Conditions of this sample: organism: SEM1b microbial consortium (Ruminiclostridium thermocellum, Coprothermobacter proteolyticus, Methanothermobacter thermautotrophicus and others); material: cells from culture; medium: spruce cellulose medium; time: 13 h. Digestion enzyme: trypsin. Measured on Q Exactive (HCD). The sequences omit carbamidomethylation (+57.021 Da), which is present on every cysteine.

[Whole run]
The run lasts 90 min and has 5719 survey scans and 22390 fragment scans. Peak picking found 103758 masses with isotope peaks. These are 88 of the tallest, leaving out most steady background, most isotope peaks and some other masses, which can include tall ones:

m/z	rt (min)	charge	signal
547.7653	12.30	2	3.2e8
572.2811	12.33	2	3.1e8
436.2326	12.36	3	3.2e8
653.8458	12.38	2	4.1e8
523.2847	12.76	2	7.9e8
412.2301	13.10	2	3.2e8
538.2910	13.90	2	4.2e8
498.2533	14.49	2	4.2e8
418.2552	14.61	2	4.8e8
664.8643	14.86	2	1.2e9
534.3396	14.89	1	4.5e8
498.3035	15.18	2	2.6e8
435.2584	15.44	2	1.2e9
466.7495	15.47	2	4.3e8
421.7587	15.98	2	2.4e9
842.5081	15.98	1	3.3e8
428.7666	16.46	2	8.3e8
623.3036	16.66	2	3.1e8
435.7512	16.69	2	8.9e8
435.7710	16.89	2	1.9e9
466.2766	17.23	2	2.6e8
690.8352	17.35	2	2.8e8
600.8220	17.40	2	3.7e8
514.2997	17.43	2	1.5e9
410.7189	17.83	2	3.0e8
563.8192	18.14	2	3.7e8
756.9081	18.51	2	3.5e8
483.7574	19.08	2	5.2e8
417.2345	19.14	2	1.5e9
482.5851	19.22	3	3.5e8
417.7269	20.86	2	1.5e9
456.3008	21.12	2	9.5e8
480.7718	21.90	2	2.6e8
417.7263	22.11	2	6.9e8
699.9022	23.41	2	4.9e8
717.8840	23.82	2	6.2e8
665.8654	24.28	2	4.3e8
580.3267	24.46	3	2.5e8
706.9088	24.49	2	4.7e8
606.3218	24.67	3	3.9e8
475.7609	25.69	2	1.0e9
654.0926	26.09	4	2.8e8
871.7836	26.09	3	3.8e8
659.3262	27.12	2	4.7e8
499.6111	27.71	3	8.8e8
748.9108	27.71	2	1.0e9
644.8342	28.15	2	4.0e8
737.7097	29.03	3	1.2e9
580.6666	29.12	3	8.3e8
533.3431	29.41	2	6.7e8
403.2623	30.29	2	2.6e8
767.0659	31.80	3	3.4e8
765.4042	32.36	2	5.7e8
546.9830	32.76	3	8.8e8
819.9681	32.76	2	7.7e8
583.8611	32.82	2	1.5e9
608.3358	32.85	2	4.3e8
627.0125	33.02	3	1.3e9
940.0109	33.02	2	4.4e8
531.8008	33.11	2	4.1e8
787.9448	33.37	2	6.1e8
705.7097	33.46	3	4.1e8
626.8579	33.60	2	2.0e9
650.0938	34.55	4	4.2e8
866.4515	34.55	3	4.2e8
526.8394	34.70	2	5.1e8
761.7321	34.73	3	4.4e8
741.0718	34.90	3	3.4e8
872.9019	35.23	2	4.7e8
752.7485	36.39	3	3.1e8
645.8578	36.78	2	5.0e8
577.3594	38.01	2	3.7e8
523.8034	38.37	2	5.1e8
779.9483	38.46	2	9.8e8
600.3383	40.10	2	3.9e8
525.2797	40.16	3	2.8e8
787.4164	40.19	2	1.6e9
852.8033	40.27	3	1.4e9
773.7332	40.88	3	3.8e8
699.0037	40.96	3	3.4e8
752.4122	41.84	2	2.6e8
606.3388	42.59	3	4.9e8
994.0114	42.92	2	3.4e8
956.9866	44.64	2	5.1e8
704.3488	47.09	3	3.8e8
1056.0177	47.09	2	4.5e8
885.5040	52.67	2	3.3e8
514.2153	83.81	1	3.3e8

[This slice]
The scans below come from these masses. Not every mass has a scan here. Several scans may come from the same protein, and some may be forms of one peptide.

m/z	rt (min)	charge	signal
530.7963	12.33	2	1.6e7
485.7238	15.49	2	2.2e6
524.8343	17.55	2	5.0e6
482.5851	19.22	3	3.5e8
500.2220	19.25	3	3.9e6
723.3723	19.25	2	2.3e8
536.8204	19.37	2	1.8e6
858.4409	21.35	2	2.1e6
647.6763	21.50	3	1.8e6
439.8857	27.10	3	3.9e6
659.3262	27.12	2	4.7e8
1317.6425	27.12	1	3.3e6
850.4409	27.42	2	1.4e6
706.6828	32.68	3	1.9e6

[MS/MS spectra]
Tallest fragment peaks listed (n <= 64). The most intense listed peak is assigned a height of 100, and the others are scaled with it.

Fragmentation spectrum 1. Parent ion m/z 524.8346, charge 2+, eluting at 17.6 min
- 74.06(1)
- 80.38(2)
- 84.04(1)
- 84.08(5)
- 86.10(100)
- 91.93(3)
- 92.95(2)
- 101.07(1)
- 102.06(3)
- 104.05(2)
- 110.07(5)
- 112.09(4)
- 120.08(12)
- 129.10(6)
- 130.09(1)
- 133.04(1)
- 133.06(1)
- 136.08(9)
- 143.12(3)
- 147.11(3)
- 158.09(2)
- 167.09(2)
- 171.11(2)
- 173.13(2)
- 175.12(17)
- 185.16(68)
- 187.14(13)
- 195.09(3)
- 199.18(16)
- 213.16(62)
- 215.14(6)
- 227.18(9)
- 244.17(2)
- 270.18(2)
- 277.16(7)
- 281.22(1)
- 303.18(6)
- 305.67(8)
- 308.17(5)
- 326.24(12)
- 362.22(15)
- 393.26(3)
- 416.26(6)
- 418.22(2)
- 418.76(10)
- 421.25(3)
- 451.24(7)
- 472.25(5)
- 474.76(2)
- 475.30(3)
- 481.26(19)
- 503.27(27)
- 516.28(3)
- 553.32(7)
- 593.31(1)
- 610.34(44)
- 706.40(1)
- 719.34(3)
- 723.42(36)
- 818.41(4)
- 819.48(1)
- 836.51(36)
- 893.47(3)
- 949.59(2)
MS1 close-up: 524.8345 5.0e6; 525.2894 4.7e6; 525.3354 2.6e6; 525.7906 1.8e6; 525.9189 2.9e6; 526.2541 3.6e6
Best match: VIILGHLQR
Reliability: 0.99
Runners-up: none close
Protein: ATP-dependent 6-phosphofructokinase (pfkA, F4LWJ5, Tepidanaerobacter acetatoxydans)
Fragment assignments:
86.10,imm. L/I
185.16,a2
213.16,b2
610.34,y5
723.42,y6
836.51,y7
175.12,y1
199.18,int(II-CO)
362.22,y6^2
326.24,b3
418.76,y7^2
227.18,int(II)
305.67,y5^2
553.32,y4
277.16,y4^2
416.26,y3
303.18,y2
110.07,imm. H
308.17,int(LGH)
112.09,imm. R-NH3
421.25,int(ILGH)
475.30,y8^2
195.09,int(GH)
143.12,int(LG-CO)
949.59,y8
167.09,int(GH-CO)
158.09,y1-NH3
171.11,int(LG)
706.40,y6-NH3
593.31,y5-NH3
84.04,imm. Q-NH3
101.07,imm. Q
819.48,y7-NH3

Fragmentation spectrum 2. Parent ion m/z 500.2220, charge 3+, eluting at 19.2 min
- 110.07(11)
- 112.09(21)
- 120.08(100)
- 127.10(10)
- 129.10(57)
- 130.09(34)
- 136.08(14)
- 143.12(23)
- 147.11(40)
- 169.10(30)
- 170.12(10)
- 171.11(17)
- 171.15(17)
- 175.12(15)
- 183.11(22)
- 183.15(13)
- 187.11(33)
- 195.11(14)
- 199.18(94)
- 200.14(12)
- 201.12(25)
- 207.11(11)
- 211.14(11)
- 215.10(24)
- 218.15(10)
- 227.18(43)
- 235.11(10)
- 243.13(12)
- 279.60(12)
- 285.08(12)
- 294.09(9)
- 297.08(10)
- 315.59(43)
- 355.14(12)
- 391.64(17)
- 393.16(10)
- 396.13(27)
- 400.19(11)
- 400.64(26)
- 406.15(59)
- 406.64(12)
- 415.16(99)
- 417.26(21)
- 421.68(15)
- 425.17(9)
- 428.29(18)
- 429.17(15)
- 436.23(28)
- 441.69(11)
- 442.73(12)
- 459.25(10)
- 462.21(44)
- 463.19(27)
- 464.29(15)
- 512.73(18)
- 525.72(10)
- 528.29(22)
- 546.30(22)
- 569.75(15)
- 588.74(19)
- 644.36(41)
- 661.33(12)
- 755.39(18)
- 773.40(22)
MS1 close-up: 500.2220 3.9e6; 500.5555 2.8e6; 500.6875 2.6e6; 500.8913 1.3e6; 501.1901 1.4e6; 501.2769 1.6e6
Best match: unidentified

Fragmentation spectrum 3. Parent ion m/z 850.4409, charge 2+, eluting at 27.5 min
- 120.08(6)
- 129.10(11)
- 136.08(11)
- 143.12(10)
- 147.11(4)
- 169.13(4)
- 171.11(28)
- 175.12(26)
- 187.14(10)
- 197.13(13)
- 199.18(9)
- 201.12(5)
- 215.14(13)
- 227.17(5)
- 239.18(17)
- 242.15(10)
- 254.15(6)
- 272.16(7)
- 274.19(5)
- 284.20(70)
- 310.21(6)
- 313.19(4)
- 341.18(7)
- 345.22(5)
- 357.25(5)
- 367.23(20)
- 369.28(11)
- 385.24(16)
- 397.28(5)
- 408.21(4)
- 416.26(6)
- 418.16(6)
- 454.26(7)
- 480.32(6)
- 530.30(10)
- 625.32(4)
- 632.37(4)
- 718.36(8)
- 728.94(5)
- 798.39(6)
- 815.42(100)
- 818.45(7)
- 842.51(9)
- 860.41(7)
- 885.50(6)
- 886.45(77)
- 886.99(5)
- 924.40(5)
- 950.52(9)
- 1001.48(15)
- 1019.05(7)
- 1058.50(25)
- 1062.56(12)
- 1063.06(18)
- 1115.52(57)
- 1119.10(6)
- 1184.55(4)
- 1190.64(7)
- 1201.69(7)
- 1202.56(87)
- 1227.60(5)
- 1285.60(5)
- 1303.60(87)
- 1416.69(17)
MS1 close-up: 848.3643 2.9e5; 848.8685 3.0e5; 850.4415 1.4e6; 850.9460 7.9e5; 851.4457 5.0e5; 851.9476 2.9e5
Best match: IGILTSGGDAPGMNAAVR
Reliability: 0.99
Runners-up: none close
Protein: ATP-dependent 6-phosphofructokinase (pfkA, I4BVB8, Acetomicrobium mobile)
Fragment assignments:
815.42,y8
1303.60,y14
1202.56,y13
886.45,y9
284.20,b3
1115.52,y12
171.11,b2
175.12,y1
1058.50,y11
1416.69,y15
385.24,int(GILT)
1001.48,y10
215.14,int(LT)
197.13,int(LT-H2O)
369.28,a4
143.12,a2
530.30,y5
187.14,int(LT-CO)
242.15,int(AAV)
199.18,int(IL-CO)
718.36,y7
480.32,b5-H2O
416.26,y4
798.39,y8-NH3
274.19,y2
1285.60,y14-H2O
227.17,int(IL)
345.22,y3
397.28,b4
1184.55,y13-H2O

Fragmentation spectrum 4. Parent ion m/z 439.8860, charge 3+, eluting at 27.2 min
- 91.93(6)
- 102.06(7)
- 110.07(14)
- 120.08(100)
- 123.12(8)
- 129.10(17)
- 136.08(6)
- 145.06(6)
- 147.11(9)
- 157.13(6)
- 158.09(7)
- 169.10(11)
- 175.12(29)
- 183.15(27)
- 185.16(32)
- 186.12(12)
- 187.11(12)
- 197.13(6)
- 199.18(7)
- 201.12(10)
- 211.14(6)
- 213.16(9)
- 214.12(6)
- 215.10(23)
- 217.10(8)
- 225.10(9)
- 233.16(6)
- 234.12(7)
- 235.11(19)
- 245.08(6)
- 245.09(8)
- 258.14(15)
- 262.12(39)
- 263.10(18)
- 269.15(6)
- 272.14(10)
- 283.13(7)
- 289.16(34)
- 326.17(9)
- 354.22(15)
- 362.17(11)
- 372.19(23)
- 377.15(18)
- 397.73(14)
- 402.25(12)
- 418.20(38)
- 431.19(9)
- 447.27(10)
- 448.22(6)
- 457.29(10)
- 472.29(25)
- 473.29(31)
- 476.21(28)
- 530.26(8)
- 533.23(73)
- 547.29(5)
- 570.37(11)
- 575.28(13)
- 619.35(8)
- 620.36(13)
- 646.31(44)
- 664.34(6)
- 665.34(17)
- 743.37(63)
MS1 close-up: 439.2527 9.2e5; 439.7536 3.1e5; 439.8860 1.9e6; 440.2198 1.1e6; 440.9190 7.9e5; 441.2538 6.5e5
Best match: VDFNVPLDENR
Reliability: 0.99
Runners-up: none close
Protein: Phosphoglycerate kinase (pgk, A3DBQ0, Acetivibrio thermocellus)
Fragment assignments:
120.08,imm. F
533.23,y4
743.37,y6
646.31,y5
262.12,int(FN)
418.20,y3
289.16,y2
175.12,y1
476.21,b4
183.15,int(PL-CO)
372.19,y6^2
215.10,b2
235.11,int(DF-CO)
263.10,int(DF)
377.15,int(DFN)
575.28,b5
187.11,a2
186.12,int(NV-CO)
362.17,b3
272.14,y2-NH3
326.17,int(PLD)
158.09,y1-NH3
234.12,int(FN-CO)
102.06,imm. E
197.13,int(VP)
211.14,int(PL)
245.08,int(DE)
214.12,int(NV)
448.22,a4
547.29,a5

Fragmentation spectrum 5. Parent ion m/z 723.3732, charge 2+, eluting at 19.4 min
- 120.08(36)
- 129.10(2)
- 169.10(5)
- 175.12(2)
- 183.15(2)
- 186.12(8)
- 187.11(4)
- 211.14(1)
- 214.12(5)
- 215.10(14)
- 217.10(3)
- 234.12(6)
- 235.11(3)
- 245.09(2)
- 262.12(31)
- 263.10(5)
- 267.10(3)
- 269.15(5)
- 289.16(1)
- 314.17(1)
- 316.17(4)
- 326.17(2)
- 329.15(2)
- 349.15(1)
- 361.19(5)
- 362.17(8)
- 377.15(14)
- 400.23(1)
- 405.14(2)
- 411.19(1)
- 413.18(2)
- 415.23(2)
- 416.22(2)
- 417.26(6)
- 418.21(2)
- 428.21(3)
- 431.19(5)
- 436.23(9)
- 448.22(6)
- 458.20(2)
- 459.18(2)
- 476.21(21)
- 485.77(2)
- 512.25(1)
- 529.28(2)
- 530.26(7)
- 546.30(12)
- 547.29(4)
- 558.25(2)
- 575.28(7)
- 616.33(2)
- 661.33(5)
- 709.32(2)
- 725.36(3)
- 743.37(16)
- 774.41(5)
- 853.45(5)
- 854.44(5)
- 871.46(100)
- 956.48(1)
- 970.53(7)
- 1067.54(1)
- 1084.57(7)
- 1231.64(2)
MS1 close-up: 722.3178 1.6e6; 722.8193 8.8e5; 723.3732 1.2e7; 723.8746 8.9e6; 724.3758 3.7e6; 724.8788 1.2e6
Relative to scan 4, the neutral mass is about 128.10 Da heavier. Shared peaks include that scan's b2, b3, b4 and b5. Moved by the same mass: scan 4's y2 to 417.26 (y3 here), y3 to 546.30 (y4 here), y4 to 661.33 (y5 here), y5 to 774.41 (y6 here), y6 to 871.46 (y7 here).
Best match: VDFNVPLDENRK
Reliability: 0.99
Runners-up: none close
Protein: Phosphoglycerate kinase (pgk, A3DBQ0, Acetivibrio thermocellus)
Fragment assignments:
871.46,y7
120.08,imm. F
262.12,int(FN)
476.21,b4
377.15,int(DFN)
215.10,b2
546.30,y4
436.23,y7^2
186.12,int(NV-CO)
362.17,b3
575.28,b5
970.53,y8
1084.57,y9
448.22,a4
234.12,int(FN-CO)
417.26,y3
661.33,y5
214.12,int(NV)
854.44,y7-NH3
361.19,int(FNV)
853.45,y7-H2O
774.41,y6
263.10,int(DF)
187.11,a2
547.29,a5
235.11,int(DF-CO)
725.36,int(PLDENR)
458.20,b4-H2O
1231.64,y10
485.77,y8^2
558.25,b5-NH3
616.33,y10^2
183.15,int(PL-CO)
459.18,b4-NH3
129.10,y1-H2O
529.28,y4-NH3
326.17,int(PLD)
211.14,int(PL)
400.23,y3-NH3
1067.54,y9-NH3

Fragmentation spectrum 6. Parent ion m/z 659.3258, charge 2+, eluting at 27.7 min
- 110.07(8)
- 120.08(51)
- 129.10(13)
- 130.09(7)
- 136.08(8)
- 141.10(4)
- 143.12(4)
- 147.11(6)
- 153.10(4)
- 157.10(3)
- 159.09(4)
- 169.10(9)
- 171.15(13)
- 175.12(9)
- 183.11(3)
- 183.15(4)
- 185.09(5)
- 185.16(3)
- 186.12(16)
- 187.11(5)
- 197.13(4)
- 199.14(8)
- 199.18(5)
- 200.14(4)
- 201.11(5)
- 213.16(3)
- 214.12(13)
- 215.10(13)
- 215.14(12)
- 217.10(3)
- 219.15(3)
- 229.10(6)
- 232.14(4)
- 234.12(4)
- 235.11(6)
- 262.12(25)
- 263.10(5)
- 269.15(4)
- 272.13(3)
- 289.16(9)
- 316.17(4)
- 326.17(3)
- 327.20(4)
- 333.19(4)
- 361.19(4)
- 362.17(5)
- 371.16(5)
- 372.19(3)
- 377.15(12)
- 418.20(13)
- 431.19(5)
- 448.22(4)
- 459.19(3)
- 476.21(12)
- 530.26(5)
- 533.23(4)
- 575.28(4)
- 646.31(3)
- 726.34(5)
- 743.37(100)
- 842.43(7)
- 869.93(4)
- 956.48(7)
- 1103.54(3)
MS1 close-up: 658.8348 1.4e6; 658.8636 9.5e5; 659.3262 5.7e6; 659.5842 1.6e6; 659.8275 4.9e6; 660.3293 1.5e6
The same neutral mass as scan 4, at another charge and at about the same time. Shared peaks include scan 4's b5, y1, y2, y3, y4, y5, y6 and y6^2.
Best match: VDFNVPLDENR
Reliability: 0.99
Runners-up: none close
Protein: Phosphoglycerate kinase (pgk, A3DBQ0, Acetivibrio thermocellus)
Fragment assignments:
743.37,y6
120.08,imm. F
262.12,int(FN)
186.12,int(NV-CO)
418.20,y3
215.10,b2
214.12,int(NV)
476.21,b4
377.15,int(DFN)
175.12,y1
289.16,y2
956.48,y8
842.43,y7
235.11,int(DF-CO)
187.11,a2
726.34,y6-NH3
362.17,b3
263.10,int(DF)
448.22,a4
234.12,int(FN-CO)
575.28,b5
197.13,int(VP)
533.23,y4
361.19,int(FNV)
646.31,y5
372.19,y6^2
1103.54,y9
326.17,int(PLD)
459.19,b4-NH3
272.13,y2-NH3

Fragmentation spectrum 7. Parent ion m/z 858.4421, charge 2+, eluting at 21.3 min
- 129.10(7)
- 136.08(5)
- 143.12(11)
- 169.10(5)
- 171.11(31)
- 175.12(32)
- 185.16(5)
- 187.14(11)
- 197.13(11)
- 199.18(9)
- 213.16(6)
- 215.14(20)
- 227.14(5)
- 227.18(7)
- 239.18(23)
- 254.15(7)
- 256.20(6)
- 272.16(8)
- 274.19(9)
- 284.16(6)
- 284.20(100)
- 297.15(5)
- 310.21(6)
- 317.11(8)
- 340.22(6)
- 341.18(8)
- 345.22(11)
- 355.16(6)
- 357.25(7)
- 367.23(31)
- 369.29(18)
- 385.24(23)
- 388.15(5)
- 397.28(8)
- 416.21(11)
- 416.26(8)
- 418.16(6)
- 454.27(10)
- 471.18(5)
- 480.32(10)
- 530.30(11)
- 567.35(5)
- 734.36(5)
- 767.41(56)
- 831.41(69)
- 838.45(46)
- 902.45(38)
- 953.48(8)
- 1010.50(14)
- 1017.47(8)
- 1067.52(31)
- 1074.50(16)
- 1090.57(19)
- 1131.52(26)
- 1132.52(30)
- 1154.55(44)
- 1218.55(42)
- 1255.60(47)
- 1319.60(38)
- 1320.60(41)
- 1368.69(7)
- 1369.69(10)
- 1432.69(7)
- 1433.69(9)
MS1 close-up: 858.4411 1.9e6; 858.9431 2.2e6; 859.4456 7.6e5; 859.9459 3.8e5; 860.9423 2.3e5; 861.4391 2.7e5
Against scan 3, the neutral mass is about 16.00 Da heavier. The peaks in common include that scan's b2, b3, b4, y1, y2, y3, y4 and y5. Shifted by that mass: scan 3's y7 to 734.36, y8 to 831.41, y9 to 902.45, y10 to 1017.47, y11 to 1074.50.
Best match: IGILTSGGDAPGM(+15.99)NAAVR
Reliability: 0.99
Runners-up: none close
Protein: ATP-dependent 6-phosphofructokinase (pfkA, I4BVB8, Acetomicrobium mobile)
Fragment assignments:
284.20,b3
831.41,y8
767.41,y8-CH4SO
1255.60,y14-CH4SO
838.45,y9-CH4SO
1154.55,y13-CH4SO
1218.55,y13
1320.60,y14 isotope
1319.60,y14
902.45,y9
175.12,y1
1067.52,y12-CH4SO
171.11,b2
1132.52,y12 isotope
1131.52,y12
385.24,int(GILT)
215.14,int(LT)
369.29,a4
1074.50,y11
1010.50,y11-CH4SO
197.13,int(LT-H2O)
345.22,y3
187.14,int(LT-CO)
530.30,y5
143.12,a2
1369.69,y15-CH4SO isotope
480.32,b5-H2O
1433.69,y15 isotope
199.18,int(IL-CO)
274.19,y2
416.26,y4
1017.47,y10
317.11,int(SGGD)
397.28,b4
953.48,y10-CH4SO
1368.69,y15-CH4SO
1432.69,y15
227.18,int(IL)
256.20,a3
734.36,y7
567.35,b6-H2O
169.10,int(AP)

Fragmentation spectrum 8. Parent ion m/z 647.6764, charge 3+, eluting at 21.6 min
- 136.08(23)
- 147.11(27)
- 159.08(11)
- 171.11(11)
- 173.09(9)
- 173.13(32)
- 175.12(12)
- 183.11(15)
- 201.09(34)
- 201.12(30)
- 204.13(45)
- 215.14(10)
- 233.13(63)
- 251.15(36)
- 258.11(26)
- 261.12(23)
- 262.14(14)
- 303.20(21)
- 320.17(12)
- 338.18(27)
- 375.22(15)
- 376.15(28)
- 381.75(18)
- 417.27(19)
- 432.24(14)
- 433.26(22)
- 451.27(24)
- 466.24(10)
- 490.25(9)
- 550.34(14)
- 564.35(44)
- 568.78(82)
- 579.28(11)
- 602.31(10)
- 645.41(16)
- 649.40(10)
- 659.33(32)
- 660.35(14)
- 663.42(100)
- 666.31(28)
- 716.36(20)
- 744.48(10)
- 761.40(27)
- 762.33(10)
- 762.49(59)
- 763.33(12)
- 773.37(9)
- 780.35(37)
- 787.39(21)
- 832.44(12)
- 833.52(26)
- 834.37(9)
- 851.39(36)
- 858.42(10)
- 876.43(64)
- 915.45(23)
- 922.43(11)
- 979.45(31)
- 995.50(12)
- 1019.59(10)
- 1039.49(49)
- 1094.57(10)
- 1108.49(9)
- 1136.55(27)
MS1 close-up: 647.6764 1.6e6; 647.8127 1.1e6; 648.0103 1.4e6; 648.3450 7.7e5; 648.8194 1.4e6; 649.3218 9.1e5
Best match: LHSIIVVAEGAANSM(+15.99)EVGK
Reliability: 0.99
Runners-up: none close
Protein: ATP-dependent 6-phosphofructokinase (pfkA, F4LWJ5, Tepidanaerobacter acetatoxydans)
Fragment assignments:
663.42,b6
762.49,b7
204.13,y2
564.35,b5
780.35,y7
851.39,y8
251.15,b2
201.09,int(AE)
173.13,int(SI-CO)
979.45,y10
201.12,int(SI)
666.31,y6
376.15,int(M(+15.99)EV)
338.18,b3
147.11,y1
833.52,b8
258.11,int(AEG)
451.27,b4
915.45,y10-CH4SO
433.26,b4-H2O
303.20,y3
787.39,y8-CH4SO
716.36,y7-CH4SO
417.27,b8^2
381.75,b7^2
645.41,b6-H2O
183.11,int(SI-H2O)
432.24,y4
320.17,b3-H2O
763.33,y7-NH3
171.11,int(VA)
922.43,y9
579.28,y5
602.31,y6-CH4SO
1019.59,b10
744.48,b7-H2O
834.37,y8-NH3
173.09,int(AE-CO)
1108.49,y11

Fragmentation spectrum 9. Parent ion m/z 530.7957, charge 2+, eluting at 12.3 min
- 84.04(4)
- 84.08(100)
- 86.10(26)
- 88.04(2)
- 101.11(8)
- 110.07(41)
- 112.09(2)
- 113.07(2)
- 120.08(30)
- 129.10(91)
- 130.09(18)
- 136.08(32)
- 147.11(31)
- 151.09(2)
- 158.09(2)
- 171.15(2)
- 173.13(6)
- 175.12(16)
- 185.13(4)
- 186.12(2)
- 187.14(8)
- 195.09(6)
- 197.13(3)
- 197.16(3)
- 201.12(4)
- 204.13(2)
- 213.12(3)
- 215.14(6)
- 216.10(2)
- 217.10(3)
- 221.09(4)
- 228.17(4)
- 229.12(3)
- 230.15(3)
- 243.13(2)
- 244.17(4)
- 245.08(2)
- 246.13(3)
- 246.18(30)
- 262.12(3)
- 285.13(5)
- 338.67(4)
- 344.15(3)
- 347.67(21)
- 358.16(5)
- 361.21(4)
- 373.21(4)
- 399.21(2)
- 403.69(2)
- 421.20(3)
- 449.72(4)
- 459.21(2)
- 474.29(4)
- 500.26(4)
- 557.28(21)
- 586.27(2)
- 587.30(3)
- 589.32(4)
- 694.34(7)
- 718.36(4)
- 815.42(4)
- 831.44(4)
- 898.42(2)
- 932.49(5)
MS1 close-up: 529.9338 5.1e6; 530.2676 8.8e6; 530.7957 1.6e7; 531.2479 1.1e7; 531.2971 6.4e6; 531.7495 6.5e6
Best match: KTIEDIDVK
Reliability: 0.99
Runners-up: none close
Protein: Phosphoglycerate kinase (pgk, A3DBQ0, Acetivibrio thermocellus)
Fragment assignments:
84.08,imm. K-NH3
129.10,y1-H2O
147.11,y1
246.18,y2
86.10,imm. L/I
130.09,y1-NH3
101.11,a1
932.49,y8
358.16,int(IED)
474.29,y4
589.32,y5
718.36,y6
361.21,y3
228.17,y2-H2O
831.44,y7
815.42,b7
84.04,imm. E-H2O
213.12,b2-NH3
344.15,int(DID)
587.30,b5
230.15,b2
399.21,b7-H2O^2
459.21,int(TIED)
88.04,imm. D
Probable second peptide in the scan: YGFHGTSHR (2+), giving y1 175.12, b2 221.09, y4 500.26, y5 557.28, y6 694.34, y8 898.42

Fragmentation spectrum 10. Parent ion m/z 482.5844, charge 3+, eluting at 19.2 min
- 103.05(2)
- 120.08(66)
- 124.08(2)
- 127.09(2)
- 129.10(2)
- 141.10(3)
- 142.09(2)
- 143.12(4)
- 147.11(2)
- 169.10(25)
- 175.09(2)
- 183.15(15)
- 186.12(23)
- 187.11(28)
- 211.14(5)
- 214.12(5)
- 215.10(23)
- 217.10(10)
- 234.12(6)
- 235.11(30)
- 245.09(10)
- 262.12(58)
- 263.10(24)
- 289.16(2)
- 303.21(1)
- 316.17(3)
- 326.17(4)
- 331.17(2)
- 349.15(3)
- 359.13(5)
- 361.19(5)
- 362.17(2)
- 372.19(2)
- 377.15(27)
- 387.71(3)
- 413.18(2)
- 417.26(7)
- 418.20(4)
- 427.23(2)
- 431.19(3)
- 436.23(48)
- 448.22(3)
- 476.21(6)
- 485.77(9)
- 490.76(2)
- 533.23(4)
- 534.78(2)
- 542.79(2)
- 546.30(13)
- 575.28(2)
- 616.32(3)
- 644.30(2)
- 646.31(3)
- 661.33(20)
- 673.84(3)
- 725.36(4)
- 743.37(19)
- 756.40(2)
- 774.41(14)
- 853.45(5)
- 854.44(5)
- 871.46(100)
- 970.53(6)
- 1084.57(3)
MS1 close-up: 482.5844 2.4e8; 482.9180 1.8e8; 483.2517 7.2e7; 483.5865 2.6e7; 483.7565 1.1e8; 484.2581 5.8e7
Same neutral mass as scan 5, at another charge and at about the same time. The peaks in common include scan 5's y5, y6, y7, y7^2, y8, y8^2, y9 and y10^2.
Best match: VDFNVPLDENRK
Reliability: 0.99
Runners-up: none close
Protein: Phosphoglycerate kinase (pgk, A3DBQ0, Acetivibrio thermocellus)
Fragment assignments:
871.46,y7
120.08,imm. F
262.12,int(FN)
436.23,y7^2
235.11,int(DF-CO)
187.11,a2
377.15,int(DFN)
263.10,int(DF)
186.12,int(NV-CO)
215.10,b2
661.33,y5
183.15,int(PL-CO)
774.41,y6
546.30,y4
485.77,y8^2
417.26,y3
476.21,b4
970.53,y8
234.12,int(FN-CO)
214.12,int(NV)
853.45,y7-H2O
854.44,y7-NH3
211.14,int(PL)
361.19,int(FNV)
326.17,int(PLD)
725.36,int(PLDENR)
448.22,a4
616.32,y10^2
1084.57,y9
673.84,y11^2
387.71,y6^2
575.28,b5
644.30,y5-NH3
427.23,y7-H2O^2
129.10,y1-H2O
331.17,y5^2
542.79,y9^2
147.11,y1
362.17,b3
756.40,y6-H2O
303.21,y2

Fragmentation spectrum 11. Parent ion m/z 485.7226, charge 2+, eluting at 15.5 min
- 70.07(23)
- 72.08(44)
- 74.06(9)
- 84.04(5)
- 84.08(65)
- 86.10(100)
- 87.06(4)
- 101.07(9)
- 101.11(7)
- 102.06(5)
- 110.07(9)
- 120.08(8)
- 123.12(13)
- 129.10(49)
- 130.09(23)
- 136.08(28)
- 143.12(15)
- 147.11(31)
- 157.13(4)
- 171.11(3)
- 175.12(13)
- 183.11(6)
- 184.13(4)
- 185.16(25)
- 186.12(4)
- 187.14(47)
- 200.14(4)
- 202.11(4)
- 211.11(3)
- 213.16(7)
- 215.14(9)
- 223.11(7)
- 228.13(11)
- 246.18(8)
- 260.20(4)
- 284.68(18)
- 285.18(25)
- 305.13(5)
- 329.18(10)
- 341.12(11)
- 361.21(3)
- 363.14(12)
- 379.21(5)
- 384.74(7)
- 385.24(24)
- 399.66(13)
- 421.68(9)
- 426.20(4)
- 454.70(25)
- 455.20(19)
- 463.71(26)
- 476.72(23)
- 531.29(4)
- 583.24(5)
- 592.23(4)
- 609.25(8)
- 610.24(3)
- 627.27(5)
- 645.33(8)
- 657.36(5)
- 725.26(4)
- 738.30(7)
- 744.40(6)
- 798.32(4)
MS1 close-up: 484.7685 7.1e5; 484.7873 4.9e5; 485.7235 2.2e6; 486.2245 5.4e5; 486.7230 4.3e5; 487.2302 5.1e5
Against scan 9, this peptide measures about 90.15 Da lighter. Recurring here: that scan's y1, y2 and y3. Shifted by that mass: scan 9's b7 to 725.26 (b6 here).
Best match: TIEDIDVK plus a calcium ion in place of two protons (+37.947 Da), site not determined
Reliability: 0.90
Runners-up: none close
Protein: Phosphoglycerate kinase (pgk, A3DBQ0, Acetivibrio thermocellus)
Fragment assignments:
86.10,imm. L/I
84.08,imm. K-NH3
129.10,y1-H2O
187.14,a2
72.08,imm. V
147.11,y1
130.09,y1-NH3
476.72,precursor-H2O^2
215.14,b2
74.06,a1
609.25,y5-H2O
246.18,y2
101.11,imm. K
738.30,y6-H2O
102.06,imm. E
305.13,y5-H2O^2
84.04,imm. E-H2O
627.27,y5
426.20,y7-H2O^2
725.26,b6
592.23,b5-H2O
361.21,y3
610.24,b5

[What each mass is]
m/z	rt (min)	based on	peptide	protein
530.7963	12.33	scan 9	KTIEDIDVK	pgk
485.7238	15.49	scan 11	TIEDIDVK and a calcium ion in place of two protons (+37.947 Da), position not fixed by the fragments	pgk
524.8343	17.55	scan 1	VIILGHLQR	pfkA
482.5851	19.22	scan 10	VDFNVPLDENRK	pgk
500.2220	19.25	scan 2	unassigned	-
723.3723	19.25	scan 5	VDFNVPLDENRK	pgk
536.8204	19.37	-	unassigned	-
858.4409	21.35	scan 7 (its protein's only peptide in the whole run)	IGILTSGGDAPGM(+15.99)NAAVR	pfkA (rests on one peptide)
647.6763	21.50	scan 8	LHSIIVVAEGAANSM(+15.99)EVGK	pfkA
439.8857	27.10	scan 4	VDFNVPLDENR	pgk
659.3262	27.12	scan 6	VDFNVPLDENR	pgk
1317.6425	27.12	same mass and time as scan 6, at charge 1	VDFNVPLDENR	pgk
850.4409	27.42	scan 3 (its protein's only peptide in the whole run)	IGILTSGGDAPGMNAAVR	pfkA (rests on one peptide)
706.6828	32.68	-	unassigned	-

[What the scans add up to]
- Scans 1 and 8: 2 peptides of ATP-dependent 6-phosphofructokinase (pfkA, F4LWJ5, Tepidanaerobacter acetatoxydans). These scans cover residues 214-232 and 244-252 of its 319 residues.
- Scans 4, 5, 6, 9, 10 and 11: 4 peptides of Phosphoglycerate kinase (pgk, A3DBQ0, Acetivibrio thermocellus). These scans cover residues 7-15 and 23-34 of its 397 residues.